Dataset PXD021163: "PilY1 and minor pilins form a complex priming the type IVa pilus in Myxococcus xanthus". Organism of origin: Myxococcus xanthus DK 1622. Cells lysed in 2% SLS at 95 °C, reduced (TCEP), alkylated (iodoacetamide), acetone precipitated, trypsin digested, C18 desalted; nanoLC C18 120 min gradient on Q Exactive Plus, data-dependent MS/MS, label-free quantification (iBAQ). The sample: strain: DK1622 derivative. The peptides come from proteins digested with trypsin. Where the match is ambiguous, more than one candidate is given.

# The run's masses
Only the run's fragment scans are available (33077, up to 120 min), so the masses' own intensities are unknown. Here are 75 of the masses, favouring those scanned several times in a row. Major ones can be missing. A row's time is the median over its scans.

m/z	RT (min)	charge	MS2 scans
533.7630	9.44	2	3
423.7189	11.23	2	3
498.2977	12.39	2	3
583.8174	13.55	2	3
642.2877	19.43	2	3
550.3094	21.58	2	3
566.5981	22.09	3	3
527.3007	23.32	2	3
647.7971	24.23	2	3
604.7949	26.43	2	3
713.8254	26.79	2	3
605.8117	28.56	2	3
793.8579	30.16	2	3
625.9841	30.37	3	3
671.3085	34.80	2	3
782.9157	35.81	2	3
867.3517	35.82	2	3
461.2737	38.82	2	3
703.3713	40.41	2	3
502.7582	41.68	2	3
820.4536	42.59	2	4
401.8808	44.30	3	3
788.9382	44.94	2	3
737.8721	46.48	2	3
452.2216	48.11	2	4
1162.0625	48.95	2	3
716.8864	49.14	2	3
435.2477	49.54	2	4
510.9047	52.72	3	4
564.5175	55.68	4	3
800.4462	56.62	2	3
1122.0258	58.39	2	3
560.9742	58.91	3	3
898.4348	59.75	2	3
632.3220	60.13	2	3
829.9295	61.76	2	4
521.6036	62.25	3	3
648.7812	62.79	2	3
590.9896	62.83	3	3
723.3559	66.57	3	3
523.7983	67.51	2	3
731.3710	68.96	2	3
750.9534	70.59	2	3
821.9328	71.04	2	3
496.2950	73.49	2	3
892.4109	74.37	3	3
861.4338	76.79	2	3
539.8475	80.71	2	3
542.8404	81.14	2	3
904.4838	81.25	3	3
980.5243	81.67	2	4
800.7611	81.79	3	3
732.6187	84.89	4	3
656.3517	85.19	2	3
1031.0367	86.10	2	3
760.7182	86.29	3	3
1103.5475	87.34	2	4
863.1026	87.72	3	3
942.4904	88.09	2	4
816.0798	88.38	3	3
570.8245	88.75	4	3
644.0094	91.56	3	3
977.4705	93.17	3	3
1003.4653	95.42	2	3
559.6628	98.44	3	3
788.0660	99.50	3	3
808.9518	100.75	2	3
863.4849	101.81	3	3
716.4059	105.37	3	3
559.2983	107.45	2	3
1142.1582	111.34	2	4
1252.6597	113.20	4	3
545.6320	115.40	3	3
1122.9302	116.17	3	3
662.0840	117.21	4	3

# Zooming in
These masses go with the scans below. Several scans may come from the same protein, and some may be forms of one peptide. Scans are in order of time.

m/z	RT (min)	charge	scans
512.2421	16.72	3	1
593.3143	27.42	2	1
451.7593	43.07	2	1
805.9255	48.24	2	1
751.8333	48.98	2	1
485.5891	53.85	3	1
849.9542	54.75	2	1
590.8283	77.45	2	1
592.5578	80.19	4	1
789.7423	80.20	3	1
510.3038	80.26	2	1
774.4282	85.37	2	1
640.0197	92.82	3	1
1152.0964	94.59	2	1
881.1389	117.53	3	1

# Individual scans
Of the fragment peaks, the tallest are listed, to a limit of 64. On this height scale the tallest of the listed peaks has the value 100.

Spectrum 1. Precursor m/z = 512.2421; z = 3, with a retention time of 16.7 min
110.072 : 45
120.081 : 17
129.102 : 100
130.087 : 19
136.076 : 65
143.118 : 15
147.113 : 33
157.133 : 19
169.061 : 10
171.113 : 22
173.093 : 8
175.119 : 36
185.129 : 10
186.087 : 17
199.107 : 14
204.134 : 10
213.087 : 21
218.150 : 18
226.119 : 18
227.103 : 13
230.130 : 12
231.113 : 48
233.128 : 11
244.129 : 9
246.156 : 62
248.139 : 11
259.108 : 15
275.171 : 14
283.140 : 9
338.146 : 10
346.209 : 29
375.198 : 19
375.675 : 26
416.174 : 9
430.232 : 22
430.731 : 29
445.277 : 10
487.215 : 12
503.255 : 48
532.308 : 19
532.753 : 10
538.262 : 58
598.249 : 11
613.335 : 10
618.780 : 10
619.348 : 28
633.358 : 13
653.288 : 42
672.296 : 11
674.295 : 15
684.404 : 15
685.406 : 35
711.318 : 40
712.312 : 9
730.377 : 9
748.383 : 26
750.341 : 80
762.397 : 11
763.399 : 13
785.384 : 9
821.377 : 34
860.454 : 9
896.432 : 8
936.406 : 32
Putative peptide: LGQGDKDAPDYEAR (confidence 0.99)
From: Acyl-CoA dehydrogenase (MXAN_5616, Q1D0R8)
Fragment annotation: 136.076 = imm(Y), 143.118 = a2+, 171.113 = b2+, 175.119 = y1+, 246.156 = y2+, 375.198 = y3+, 375.675 = y6++, 416.174 = int(GDKD), 532.753 = y9++, 538.262 = y4+, 618.780 = y11++, 653.288 = y5+, 672.296 = b13-NH3++, 674.295 = y12-NH3++, 711.318 = y13++, 750.341 = y6+, 785.384 = b8+, 821.377 = y7+, 936.406 = y8+

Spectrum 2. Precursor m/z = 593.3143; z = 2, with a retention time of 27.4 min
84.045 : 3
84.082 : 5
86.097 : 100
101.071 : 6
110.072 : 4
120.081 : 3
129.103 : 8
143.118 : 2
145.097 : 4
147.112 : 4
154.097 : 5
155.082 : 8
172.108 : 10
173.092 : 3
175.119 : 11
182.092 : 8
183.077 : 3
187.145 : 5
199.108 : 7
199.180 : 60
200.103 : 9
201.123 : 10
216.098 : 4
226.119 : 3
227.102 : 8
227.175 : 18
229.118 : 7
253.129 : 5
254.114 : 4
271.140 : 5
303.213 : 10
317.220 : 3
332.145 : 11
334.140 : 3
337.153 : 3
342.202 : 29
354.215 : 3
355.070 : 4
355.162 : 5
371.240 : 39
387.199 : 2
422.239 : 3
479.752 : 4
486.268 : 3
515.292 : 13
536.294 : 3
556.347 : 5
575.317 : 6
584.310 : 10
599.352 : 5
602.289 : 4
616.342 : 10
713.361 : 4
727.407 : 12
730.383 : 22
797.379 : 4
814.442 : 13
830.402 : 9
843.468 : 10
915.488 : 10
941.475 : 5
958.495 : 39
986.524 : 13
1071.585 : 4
Putative peptide: QAATSGALDPVR (confidence 0.99)
From: Acyl-CoA dehydrogenase (MXAN_5616, Q1D0R8)
Fragment annotation: 84.045 = imm(Q-NH3), 86.097 = imm(L/I), 101.071 = a1+, 145.097 = int(AT-CO), 155.082 = int(AT-H2O), 172.108 = a2+, 173.092 = int(AT), 175.119 = y1+, 182.092 = b2-H2O+, 183.077 = b2-NH3+, 200.103 = b2+, 201.123 = int(LD-CO), 216.098 = int(SGA), 229.118 = int(LD), 253.129 = b3-H2O+, 254.114 = b3-NH3+, 271.140 = b3+, 354.215 = y3-NH3+, 355.162 = b4-NH3+, 371.240 = y3+, 486.268 = y4+, 584.310 = parent-H2O++, 599.352 = y5+, 727.407 = y7+, 797.379 = b9-H2O+, 814.442 = y8+, 915.488 = y9+, 986.524 = y10+
Likely co-fragmented peptide: IIDINTPDRK, charge 2, m/z 592.84; its peaks: 147.112 = y1+, 227.175 = b2+, 303.213 = y2+, 342.202 = b3+, 515.292 = y4+, 616.342 = y5+, 730.383 = y6+, 843.468 = y7+, 958.495 = y8+, 1071.585 = y9+

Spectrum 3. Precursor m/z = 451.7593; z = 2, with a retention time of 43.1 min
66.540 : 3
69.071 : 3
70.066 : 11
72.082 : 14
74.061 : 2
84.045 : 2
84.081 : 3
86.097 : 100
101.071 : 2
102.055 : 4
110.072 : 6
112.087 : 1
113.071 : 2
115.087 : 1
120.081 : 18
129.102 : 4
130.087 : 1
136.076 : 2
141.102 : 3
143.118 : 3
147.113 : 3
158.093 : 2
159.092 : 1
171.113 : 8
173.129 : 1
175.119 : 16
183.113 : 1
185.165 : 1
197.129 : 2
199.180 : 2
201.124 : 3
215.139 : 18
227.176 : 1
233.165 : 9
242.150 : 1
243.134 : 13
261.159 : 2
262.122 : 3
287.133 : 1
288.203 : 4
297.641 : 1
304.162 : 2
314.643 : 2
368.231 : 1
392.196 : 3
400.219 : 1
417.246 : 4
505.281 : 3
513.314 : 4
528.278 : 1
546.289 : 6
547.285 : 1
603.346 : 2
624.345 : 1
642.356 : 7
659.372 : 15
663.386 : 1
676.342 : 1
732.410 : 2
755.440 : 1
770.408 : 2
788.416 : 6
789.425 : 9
Putative peptide: IEIEIER via the M+1 peak (confidence 0.90)
Fragment annotation: 84.045 = imm(E-H2O), 86.097 = imm(L/I), 102.055 = imm(E), 112.087 = imm(R-NH3), 158.093 = y1-NH3+, 175.119 = y1+, 215.139 = a2+, 243.134 = b2+, 287.133 = y2-NH3+, 304.162 = y2+, 400.219 = y3-NH3+, 417.246 = y3+, 528.278 = y4-H2O+, 546.289 = y4+, 659.372 = y5+, 770.408 = y6-H2O+, 788.416 = y6+
Likely co-fragmented peptide: LGAGVLGGMK, charge 2, m/z 451.76; its peaks: 147.113 = y1+, 171.113 = b2+, 242.150 = b3+, 392.196 = y4+, 505.281 = y5+, 732.410 = y8+, 789.425 = y9+

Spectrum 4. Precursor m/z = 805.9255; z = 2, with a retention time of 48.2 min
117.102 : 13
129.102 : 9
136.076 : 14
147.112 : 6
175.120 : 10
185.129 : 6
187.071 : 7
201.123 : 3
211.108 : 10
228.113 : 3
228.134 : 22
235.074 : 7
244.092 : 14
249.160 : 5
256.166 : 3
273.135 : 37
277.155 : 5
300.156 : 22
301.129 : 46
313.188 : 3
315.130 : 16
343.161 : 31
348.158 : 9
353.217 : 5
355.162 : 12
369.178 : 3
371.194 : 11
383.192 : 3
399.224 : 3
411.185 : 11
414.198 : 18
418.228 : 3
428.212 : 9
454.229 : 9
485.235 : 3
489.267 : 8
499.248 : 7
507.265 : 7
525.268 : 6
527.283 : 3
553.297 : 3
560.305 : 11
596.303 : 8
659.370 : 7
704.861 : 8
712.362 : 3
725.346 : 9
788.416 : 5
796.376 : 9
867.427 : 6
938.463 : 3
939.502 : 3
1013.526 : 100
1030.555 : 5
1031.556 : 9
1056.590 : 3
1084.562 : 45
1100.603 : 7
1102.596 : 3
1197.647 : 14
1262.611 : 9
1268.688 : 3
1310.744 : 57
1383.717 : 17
Putative peptide: VQDALAPQEVAAEAAK (confidence 0.99)
From: Acyl-CoA dehydrogenase (MXAN_5616, Q1D0R8)
Fragment annotation: 129.102 = y1-H2O+, 147.112 = y1+, 185.129 = int(AL), 187.071 = int(DA), 201.123 = y2-NH3+, 211.108 = b2-NH3+, 228.134 = b2+, 244.092 = int(QD), 256.166 = int(ALA), 300.156 = int(DAL), 315.130 = int(QDA), 343.161 = b3+, 353.217 = int(ALAP), 355.162 = int(PQE), 371.194 = int(DALA), 414.198 = b4+, 418.228 = y4+, 428.212 = int(QDAL), 454.229 = int(PQEV), 489.267 = y5+, 507.265 = y10++, 525.268 = int(PQEVA), 527.283 = b5+, 560.305 = y6+, 596.303 = int(PQEVAA), 659.370 = y7+, 788.416 = y8+, 1013.526 = y10+, 1084.562 = y11+, 1197.647 = y12+, 1268.688 = y13+, 1383.717 = y14+

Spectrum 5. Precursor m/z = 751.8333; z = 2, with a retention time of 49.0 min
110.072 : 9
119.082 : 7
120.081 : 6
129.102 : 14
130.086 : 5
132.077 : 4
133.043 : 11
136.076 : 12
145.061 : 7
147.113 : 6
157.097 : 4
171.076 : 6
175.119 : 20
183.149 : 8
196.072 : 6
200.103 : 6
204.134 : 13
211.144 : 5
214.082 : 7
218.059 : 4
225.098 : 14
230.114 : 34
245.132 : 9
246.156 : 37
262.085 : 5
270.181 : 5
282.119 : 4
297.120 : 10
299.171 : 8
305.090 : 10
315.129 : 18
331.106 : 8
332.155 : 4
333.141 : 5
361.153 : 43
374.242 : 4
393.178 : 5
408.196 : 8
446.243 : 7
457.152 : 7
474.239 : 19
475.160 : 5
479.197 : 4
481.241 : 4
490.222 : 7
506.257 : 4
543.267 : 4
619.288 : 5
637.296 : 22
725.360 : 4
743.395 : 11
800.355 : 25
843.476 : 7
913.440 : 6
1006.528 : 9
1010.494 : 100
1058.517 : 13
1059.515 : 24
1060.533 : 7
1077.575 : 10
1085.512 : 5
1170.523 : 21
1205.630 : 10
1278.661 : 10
Putative peptide: GSSTC[+57.0215]PLYFEDAR (confidence 0.99)
From: Acyl-CoA dehydrogenase (MXAN_5616, Q1D0R8)
Fragment annotation: 120.081 = imm(F), 133.043 = imm(C(cam)), 136.076 = imm(Y), 145.061 = b2+, 175.119 = y1+, 183.149 = int(PL-CO), 211.144 = int(PL), 214.082 = b3-H2O+, 246.156 = y2+, 262.085 = int(TC[+57.0215]), 315.129 = b4-H2O+, 333.141 = b4+, 475.160 = b5-H2O+, 490.222 = y4+, 619.288 = y5-H2O+, 637.296 = y5+, 800.355 = y6+, 913.440 = y7+, 1010.494 = y8+, 1170.523 = y9+

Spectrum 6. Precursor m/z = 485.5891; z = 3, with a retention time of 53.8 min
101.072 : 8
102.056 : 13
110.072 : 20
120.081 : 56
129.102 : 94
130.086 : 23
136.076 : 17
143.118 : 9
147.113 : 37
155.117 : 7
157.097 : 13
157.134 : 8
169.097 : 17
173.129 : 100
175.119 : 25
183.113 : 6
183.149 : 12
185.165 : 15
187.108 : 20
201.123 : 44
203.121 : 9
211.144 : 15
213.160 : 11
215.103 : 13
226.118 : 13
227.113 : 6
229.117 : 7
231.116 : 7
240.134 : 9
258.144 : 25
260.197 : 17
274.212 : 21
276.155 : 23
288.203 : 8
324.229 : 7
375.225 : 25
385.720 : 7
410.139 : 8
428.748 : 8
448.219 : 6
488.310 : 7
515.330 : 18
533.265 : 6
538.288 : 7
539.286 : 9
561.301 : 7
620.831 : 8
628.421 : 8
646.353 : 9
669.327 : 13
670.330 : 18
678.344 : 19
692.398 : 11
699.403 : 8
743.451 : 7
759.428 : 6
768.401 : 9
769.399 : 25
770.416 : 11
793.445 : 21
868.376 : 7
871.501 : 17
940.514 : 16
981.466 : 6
Putative peptide: VDGDKFTGFIVEK (confidence 0.99)
From: Acyl-CoA dehydrogenase (MXAN_5616, Q1D0R8)
Fragment annotation: 102.056 = imm(E), 120.081 = imm(F), 129.102 = y1-H2O+, 130.086 = y1-NH3+, 147.113 = y1+, 187.108 = a2+, 215.103 = b2+, 258.144 = y2-H2O+, 276.155 = y2+, 375.225 = y3+, 448.219 = int(GDKF), 488.310 = y4+, 620.831 = y11++, 678.344 = y12++, 692.398 = y6+, 793.445 = y7+, 940.514 = y8+

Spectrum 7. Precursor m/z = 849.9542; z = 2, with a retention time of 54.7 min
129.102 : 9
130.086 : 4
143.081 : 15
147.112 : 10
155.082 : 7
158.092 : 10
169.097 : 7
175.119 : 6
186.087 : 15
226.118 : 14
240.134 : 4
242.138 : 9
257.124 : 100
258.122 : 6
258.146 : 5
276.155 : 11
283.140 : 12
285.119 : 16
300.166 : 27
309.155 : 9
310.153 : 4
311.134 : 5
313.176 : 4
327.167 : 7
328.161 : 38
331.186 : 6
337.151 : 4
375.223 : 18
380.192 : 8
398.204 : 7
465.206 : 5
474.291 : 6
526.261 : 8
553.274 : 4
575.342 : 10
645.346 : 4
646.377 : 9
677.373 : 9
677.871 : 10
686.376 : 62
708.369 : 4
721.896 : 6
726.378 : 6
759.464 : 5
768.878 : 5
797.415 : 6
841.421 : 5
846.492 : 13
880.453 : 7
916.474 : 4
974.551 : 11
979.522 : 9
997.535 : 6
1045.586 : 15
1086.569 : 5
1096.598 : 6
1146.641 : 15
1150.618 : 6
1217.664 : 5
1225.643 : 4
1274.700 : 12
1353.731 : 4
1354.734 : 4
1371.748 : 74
Putative peptide: AANAPGATAQSLATVVEK (confidence 0.99)
From: Organic solvent ABC transporter (MXAN_3745, Q1D5Z6)
Fragment annotation: 129.102 = y1-H2O+, 130.086 = y1-NH3+, 143.081 = b2+, 147.112 = y1+, 155.082 = int(PG), 158.092 = int(AN-CO), 169.097 = int(AP), 186.087 = int(AN), 226.118 = int(APG), 257.124 = b3+, 258.146 = y2-H2O+, 276.155 = y2+, 283.140 = int(NAP), 300.166 = a4+, 310.153 = b4-H2O+, 311.134 = b4-NH3+, 327.167 = int(PGAT), 328.161 = b4+, 375.223 = y3+, 398.204 = int(PGATA), 465.206 = b6-NH3+, 474.291 = y4+, 526.261 = int(PGATAQ), 553.274 = b7+, 575.342 = y5+, 646.377 = y6+, 677.373 = y14-H2O++, 677.871 = y14-H2O++ 13C, 686.376 = y14++, 721.896 = y15++, 759.464 = y7+, 846.492 = y8+, 974.551 = y9+, 1045.586 = y10+, 1146.641 = y11+, 1217.664 = y12+, 1274.700 = y13+, 1353.731 = y14-H2O+, 1354.734 = y14-H2O+ 13C, 1371.748 = y14+

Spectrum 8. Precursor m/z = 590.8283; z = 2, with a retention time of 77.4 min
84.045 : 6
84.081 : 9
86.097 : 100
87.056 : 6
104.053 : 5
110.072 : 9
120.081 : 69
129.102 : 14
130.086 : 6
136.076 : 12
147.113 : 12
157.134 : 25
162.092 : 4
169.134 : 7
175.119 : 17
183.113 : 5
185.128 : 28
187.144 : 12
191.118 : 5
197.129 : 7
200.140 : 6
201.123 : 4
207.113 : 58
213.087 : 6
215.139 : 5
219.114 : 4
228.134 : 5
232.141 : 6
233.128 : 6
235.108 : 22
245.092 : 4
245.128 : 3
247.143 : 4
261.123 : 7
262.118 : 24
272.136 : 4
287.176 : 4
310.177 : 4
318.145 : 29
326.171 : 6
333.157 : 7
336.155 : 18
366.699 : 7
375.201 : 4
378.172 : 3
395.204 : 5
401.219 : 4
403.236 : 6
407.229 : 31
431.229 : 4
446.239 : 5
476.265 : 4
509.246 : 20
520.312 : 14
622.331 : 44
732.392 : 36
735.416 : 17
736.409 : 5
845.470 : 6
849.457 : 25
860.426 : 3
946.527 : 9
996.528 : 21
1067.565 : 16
Putative peptide: IAFNILNYGR (confidence 0.99)
From: Acyl-CoA dehydrogenase (MXAN_5616, Q1D0R8)
Fragment annotation: 86.097 = imm(L/I), 87.056 = imm(N), 120.081 = imm(F), 136.076 = imm(Y), 157.134 = a2+, 175.119 = y1+, 185.128 = b2+, 191.118 = int(AF-CO), 200.140 = int(NI-CO), 219.114 = int(AF), 228.134 = int(NI), 232.141 = y2+, 262.118 = int(FN), 333.157 = int(AFN), 375.201 = int(FNI), 395.204 = y3+, 446.239 = b4+, 509.246 = y4+, 622.331 = y5+, 735.416 = y6+, 849.457 = y7+, 996.528 = y8+, 1067.565 = y9+
Likely co-fragmented peptide: SFTLPDLPYK, charge 2, m/z 590.82; its peaks: 147.113 = y1+, 235.108 = b2+, 310.177 = y2+, 336.155 = b3+, 407.229 = y3+, 520.312 = y4+, 732.392 = y6+, 946.527 = y8+

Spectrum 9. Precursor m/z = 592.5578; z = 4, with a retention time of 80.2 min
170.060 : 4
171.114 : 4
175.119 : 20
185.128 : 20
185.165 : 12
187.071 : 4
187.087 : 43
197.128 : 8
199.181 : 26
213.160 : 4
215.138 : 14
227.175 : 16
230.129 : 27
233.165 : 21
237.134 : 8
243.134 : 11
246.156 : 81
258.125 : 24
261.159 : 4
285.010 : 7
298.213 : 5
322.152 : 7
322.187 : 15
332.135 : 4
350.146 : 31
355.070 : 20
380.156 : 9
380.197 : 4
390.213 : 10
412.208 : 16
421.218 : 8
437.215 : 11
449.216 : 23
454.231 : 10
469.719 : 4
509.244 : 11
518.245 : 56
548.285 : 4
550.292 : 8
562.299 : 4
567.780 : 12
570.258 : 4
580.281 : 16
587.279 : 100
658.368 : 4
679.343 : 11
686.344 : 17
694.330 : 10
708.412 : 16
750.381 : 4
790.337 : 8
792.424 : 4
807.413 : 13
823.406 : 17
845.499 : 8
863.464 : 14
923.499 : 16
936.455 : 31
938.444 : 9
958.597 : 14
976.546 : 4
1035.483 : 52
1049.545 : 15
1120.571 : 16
Putative peptide: AWLEHGIELALVPDHVPEDAR (confidence 0.99)
From: Activator of Hsp90 ATPase homologue 1/2-like C-terminal domain-containing protein (MXAN_0675, Q1DEI0)
Fragment annotation: 171.114 = int(GI), 175.119 = y1+, 185.128 = int(LA), 185.165 = int(LV-CO), 187.071 = int(DA), 197.128 = int(VP), 213.160 = int(LV), 215.138 = int(LE-CO), 230.129 = a2+, 237.134 = int(HV), 243.134 = int(LE), 246.156 = y2+, 258.125 = b2+, 298.213 = int(LAL), 350.146 = int(PDH), 412.208 = y7++, 437.215 = int(LEHG), 449.216 = int(VPDH), 469.719 = y8++, 509.244 = y9-H2O++, 518.245 = y9++, 567.780 = y10++, 570.258 = y5-NH3+, 587.279 = y5+, 686.344 = y6+, 694.330 = b6+, 807.413 = b7+, 823.406 = y7+, 936.455 = b8+, 1035.483 = y9+, 1049.545 = b9+, 1120.571 = b10+

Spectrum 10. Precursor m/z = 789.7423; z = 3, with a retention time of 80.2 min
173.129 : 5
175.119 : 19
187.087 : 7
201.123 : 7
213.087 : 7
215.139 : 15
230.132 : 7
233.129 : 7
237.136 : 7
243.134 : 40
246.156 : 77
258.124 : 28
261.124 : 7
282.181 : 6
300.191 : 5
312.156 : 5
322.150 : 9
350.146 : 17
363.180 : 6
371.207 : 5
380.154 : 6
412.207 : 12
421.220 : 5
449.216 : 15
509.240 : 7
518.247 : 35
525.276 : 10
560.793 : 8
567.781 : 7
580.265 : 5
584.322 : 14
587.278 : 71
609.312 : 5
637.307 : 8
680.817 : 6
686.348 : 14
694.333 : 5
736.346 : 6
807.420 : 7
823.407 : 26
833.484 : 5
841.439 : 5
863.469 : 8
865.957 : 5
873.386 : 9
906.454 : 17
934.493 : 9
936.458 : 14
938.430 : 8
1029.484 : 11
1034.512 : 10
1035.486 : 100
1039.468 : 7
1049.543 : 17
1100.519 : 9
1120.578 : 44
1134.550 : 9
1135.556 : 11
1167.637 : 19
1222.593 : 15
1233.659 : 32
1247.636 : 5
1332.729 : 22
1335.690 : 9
The same neutral mass as scan 9, in a different charge state and at about the same time. Recurring here: scan 9's y2+, y5+, y6+, y7+, y7++, y9+, y9++ and y10++.
Putative peptide: AWLEHGIELALVPDHVPEDAR (confidence 0.99)
From: Activator of Hsp90 ATPase homologue 1/2-like C-terminal domain-containing protein (MXAN_0675, Q1DEI0)
Fragment annotation: 175.119 = y1+, 213.087 = int(PD), 215.139 = int(LE-CO), 230.132 = a2+, 237.136 = int(HV), 243.134 = int(LE), 246.156 = y2+, 258.124 = b2+, 312.156 = int(VPD), 350.146 = int(PDH), 371.207 = b3+, 412.207 = y7++, 449.216 = int(VPDH), 509.240 = y9-H2O++, 518.247 = y9++, 525.276 = b9++, 560.793 = b10++, 567.781 = y10++, 587.278 = y5+, 609.312 = a5+, 637.307 = b5+, 686.348 = y6+, 694.333 = b6+, 807.420 = b7+, 823.407 = y7+, 841.439 = b15++, 865.957 = y16++, 934.493 = y17++, 936.458 = b8+, 938.430 = y8+, 1035.486 = y9+, 1049.543 = b9+, 1120.578 = b10+, 1134.550 = y10+, 1135.556 = y10+ 13C, 1233.659 = b11+, 1247.636 = y11+, 1332.729 = b12+

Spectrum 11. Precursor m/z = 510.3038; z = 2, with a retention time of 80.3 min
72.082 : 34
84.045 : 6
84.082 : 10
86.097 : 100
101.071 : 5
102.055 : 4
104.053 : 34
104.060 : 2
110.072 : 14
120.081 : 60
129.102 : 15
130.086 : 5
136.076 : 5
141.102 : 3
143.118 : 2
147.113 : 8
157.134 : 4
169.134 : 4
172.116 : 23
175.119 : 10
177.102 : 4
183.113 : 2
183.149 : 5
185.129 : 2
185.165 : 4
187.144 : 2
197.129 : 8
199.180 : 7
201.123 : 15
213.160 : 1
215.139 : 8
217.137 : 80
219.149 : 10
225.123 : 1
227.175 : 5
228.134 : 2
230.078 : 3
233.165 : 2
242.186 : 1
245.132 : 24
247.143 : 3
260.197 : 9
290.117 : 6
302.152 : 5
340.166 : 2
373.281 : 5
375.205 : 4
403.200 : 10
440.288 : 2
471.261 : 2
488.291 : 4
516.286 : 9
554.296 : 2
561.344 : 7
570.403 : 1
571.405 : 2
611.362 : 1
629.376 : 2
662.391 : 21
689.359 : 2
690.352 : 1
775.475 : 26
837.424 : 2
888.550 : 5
Putative peptide: MLITGMLLK (confidence 0.99)
From: Acyl-CoA dehydrogenase (MXAN_5616, Q1D0R8)
Fragment annotation: 84.082 = imm(K-NH3), 86.097 = imm(L/I), 104.053 = imm(M), 129.102 = y1-H2O+, 130.086 = y1-NH3+, 147.113 = y1+, 187.144 = int(IT-CO), 197.129 = int(IT-H2O), 199.180 = int(LI-CO), 215.139 = int(IT), 217.137 = a2+, 227.175 = int(LI), 242.186 = y2-H2O+, 245.132 = b2+, 260.197 = y2+, 290.117 = int(TGM), 302.152 = int(GML), 373.281 = y3+, 403.200 = int(ITGM), 488.291 = a5+, 516.286 = b5+, 561.344 = y5+, 662.391 = y6+, 775.475 = y7+

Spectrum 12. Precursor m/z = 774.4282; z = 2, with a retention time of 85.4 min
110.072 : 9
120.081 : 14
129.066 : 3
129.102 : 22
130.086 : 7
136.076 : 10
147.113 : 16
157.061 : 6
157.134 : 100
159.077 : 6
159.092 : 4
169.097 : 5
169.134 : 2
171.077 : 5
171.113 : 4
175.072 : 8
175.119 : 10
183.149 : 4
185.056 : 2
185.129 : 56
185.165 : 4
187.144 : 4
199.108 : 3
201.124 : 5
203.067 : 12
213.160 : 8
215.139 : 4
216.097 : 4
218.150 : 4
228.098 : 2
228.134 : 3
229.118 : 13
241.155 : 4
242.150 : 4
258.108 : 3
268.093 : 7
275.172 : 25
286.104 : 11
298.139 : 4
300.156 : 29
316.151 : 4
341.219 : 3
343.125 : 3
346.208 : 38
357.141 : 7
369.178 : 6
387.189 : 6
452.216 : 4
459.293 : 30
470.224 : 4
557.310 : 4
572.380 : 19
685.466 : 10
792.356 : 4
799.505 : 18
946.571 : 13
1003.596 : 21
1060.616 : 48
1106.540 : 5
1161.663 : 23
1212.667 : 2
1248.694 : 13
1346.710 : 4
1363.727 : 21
Putative peptide: ALDSTGGFNLLLAGAK (confidence 0.99)
From: Activator of Hsp90 ATPase homologue 1/2-like C-terminal domain-containing protein (MXAN_0675, Q1DEI0)
Fragment annotation: 120.081 = imm(F), 129.066 = int(AG), 129.102 = y1-H2O+, 130.086 = y1-NH3+, 147.113 = y1+, 157.134 = a2+, 159.077 = int(TG), 175.072 = int(DS-CO), 185.056 = int(DS-H2O), 185.129 = b2+, 201.124 = y2-NH3+, 203.067 = int(DS), 216.097 = int(TGG), 218.150 = y2+, 228.134 = int(NL), 229.118 = int(LD), 242.150 = int(LAG), 275.172 = y3+, 298.139 = int(LDS-H2O), 300.156 = b3+, 316.151 = int(LDS), 341.219 = int(NLL), 346.208 = y4+, 369.178 = b4-H2O+, 387.189 = b4+, 459.293 = y5+, 470.224 = b5-H2O+, 572.380 = y6+, 685.466 = y7+, 799.505 = y8+, 946.571 = y9+, 1003.596 = y10+, 1060.616 = y11+, 1161.663 = y12+, 1248.694 = y13+, 1363.727 = y14+

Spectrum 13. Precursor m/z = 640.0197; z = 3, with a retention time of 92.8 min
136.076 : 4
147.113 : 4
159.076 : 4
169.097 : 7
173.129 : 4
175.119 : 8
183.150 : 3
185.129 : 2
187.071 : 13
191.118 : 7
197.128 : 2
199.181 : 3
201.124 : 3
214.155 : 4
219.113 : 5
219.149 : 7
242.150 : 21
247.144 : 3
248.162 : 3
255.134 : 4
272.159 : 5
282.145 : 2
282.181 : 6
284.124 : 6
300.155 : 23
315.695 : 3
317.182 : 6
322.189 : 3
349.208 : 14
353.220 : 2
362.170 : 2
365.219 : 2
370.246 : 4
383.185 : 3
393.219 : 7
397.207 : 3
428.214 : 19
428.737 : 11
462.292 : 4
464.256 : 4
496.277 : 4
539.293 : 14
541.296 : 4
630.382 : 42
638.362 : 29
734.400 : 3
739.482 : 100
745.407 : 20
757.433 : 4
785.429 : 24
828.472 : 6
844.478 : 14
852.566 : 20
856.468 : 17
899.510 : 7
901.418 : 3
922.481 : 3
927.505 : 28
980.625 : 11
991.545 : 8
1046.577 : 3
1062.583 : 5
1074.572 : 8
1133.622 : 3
Putative peptide: RPVADVFAAFVDPAITTK (confidence 0.99)
From: Activator of Hsp90 ATPase homologue 1/2-like C-terminal domain-containing protein (MXAN_0675, Q1DEI0)
Fragment annotation: 147.113 = y1+, 159.076 = int(AD-CO), 169.097 = int(PA), 185.129 = int(AI), 187.071 = int(AD), 191.118 = int(FA-CO), 197.128 = int(PV), 219.113 = int(FA), 219.149 = int(VF-CO), 247.144 = int(VF), 248.162 = y2+, 282.181 = int(PAI), 284.124 = int(DPA), 315.695 = y6++, 349.208 = y3+, 362.170 = int(DVF), 393.219 = b7++, 397.207 = int(DPAI), 428.737 = b8++, 462.292 = y4+, 464.256 = b9++, 496.277 = y9++, 539.293 = b5+, 630.382 = y6+, 638.362 = b6+, 745.407 = y7+, 757.433 = a7+, 785.429 = b7+, 828.472 = a8+, 844.478 = y8+, 856.468 = b8+, 899.510 = a9+, 927.505 = b9+, 991.545 = y9+, 1046.577 = a10+, 1062.583 = y10+, 1074.572 = b10+, 1133.622 = y11+

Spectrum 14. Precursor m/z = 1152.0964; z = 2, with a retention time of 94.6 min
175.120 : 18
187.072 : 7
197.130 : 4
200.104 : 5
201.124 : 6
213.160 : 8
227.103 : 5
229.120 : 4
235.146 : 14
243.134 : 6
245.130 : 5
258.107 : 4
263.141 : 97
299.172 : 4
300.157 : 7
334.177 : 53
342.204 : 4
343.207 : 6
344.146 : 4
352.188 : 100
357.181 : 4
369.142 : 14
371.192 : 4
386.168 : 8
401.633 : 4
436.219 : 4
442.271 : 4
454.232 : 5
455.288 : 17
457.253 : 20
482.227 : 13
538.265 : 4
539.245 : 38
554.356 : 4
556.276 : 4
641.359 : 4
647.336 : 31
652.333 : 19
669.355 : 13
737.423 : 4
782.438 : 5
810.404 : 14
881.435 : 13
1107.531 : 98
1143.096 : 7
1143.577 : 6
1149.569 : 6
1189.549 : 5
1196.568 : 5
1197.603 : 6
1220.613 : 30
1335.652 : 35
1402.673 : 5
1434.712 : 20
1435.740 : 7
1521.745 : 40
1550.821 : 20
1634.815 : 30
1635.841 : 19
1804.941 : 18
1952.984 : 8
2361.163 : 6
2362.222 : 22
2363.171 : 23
Putative peptide: QAGELGLLSVDIPEAYGGTGLDK (confidence 0.99)
From: Acyl-CoA dehydrogenase (MXAN_5616, Q1D0R8)
Fragment annotation: 187.072 = int(GE), 200.104 = b2+, 201.124 = int(LS), 227.103 = int(PE), 229.120 = int(DI), 243.134 = int(EL), 258.107 = int(AGE), 300.157 = int(GEL), 369.142 = b4-NH3+, 371.192 = int(AGEL), 386.168 = b4+, 482.227 = b5-NH3+, 538.265 = b6-H2O+, 539.245 = b6-NH3+, 556.276 = b6+, 641.359 = a7+, 647.336 = y7+, 652.333 = b7-NH3+, 669.355 = b7+, 782.438 = b8+, 810.404 = y8+, 881.435 = y9+, 1107.531 = y11+, 1143.096 = parent-H2O++, 1143.577 = parent-NH3++, 1220.613 = y12+, 1335.652 = y13+, 1434.712 = y14+, 1521.745 = y15+, 1634.815 = y16+, 1804.941 = y18+

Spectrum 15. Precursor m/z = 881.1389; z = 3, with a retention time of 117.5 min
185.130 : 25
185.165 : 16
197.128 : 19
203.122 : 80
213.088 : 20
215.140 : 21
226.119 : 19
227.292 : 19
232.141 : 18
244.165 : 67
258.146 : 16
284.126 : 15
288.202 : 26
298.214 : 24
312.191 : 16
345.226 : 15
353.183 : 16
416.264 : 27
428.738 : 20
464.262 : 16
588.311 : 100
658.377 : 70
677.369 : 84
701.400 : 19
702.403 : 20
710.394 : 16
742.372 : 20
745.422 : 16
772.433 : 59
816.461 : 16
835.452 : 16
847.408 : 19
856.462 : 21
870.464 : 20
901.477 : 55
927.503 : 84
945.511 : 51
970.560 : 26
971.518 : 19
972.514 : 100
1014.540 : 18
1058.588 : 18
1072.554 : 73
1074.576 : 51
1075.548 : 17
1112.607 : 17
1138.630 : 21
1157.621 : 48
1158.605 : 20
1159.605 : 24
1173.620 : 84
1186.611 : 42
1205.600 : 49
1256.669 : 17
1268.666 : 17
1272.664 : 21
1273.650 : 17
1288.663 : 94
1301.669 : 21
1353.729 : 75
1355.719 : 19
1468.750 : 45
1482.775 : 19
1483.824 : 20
Against scan 13, the neutral mass is about 723.36 Da heavier. Recurring here: that scan's b8+, b8++, b9+, b9++ and b10+. Moved by the same mass, divided by the ion's charge: scan 13's y1+ to 870.464 (y6+ here), y2+ to 971.518 (y7+ here), y3+ to 1072.554 (y8+ here), y6+ to 1353.729 (y11+ here), y6++ to 677.369 (y11++ here).
Putative peptide: RPVADVFAAFVDPAITTKFWFSR (confidence 0.90)
From: Activator of Hsp90 ATPase homologue 1/2-like C-terminal domain-containing protein (MXAN_0675, Q1DEI0)
Fragment annotation: 284.126 = int(DPA), 428.738 = b8++, 464.262 = b9++, 677.369 = y11++, 742.372 = y5+, 856.462 = b8+, 870.464 = y6+, 927.503 = b9+, 971.518 = y7+, 1072.554 = y8+, 1074.576 = b10+, 1173.620 = b11+, 1256.669 = y10+, 1288.663 = b12+, 1353.729 = y11+, 1468.750 = y12+
Likely co-fragmented peptide: LALYQDLEAALTDVAR, charge 2, m/z 881.47; its peaks: 185.130 = b2+, 298.214 = b3+, 345.226 = y3+, 745.422 = y7+, 816.461 = y8+, 1058.588 = y10+, 1301.669 = y12+

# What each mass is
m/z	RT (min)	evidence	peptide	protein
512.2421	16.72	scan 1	LGQGDKDAPDYEAR	Acyl-CoA dehydrogenase (Q1D0R8)
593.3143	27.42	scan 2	QAATSGALDPVR	Acyl-CoA dehydrogenase (Q1D0R8)
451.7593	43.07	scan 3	IEIEIER via the M+1 peak	-
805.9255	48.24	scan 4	VQDALAPQEVAAEAAK	Acyl-CoA dehydrogenase (Q1D0R8)
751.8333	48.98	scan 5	GSSTC[+57.0215]PLYFEDAR	Acyl-CoA dehydrogenase (Q1D0R8)
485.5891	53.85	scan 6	VDGDKFTGFIVEK	Acyl-CoA dehydrogenase (Q1D0R8)
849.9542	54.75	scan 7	AANAPGATAQSLATVVEK	Organic solvent ABC transporter (Q1D5Z6)
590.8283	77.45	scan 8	IAFNILNYGR	Acyl-CoA dehydrogenase (Q1D0R8)
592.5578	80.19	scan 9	AWLEHGIELALVPDHVPEDAR	Activator of Hsp90 ATPase homologue 1/2-like C-terminal domain-containing protein (Q1DEI0)
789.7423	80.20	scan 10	AWLEHGIELALVPDHVPEDAR	Activator of Hsp90 ATPase homologue 1/2-like C-terminal domain-containing protein (Q1DEI0)
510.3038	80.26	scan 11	MLITGMLLK	Acyl-CoA dehydrogenase (Q1D0R8)
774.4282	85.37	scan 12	ALDSTGGFNLLLAGAK	Activator of Hsp90 ATPase homologue 1/2-like C-terminal domain-containing protein (Q1DEI0)
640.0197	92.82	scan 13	RPVADVFAAFVDPAITTK	Activator of Hsp90 ATPase homologue 1/2-like C-terminal domain-containing protein (Q1DEI0)
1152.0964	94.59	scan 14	QAGELGLLSVDIPEAYGGTGLDK	Acyl-CoA dehydrogenase (Q1D0R8)
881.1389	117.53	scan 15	RPVADVFAAFVDPAITTKFWFSR	Activator of Hsp90 ATPase homologue 1/2-like C-terminal domain-containing protein (Q1DEI0)

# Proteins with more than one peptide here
- Scans 1, 2, 4, 5, 6, 8, 11 and 14: 8 peptides of Acyl-CoA dehydrogenase (MXAN_5616, Q1D0R8). These scans cover residues 75-97, 204-216, 234-246, 262-271, 338-351, 418-426, 456-471 and 518-529 of its 601 residues.
- Scans 9, 10, 12, 13 and 15: 4 peptides of Activator of Hsp90 ATPase homologue 1/2-like C-terminal domain-containing protein (MXAN_0675, Q1DEI0). These scans cover residues 21-43 and 123-159 of its 162 residues.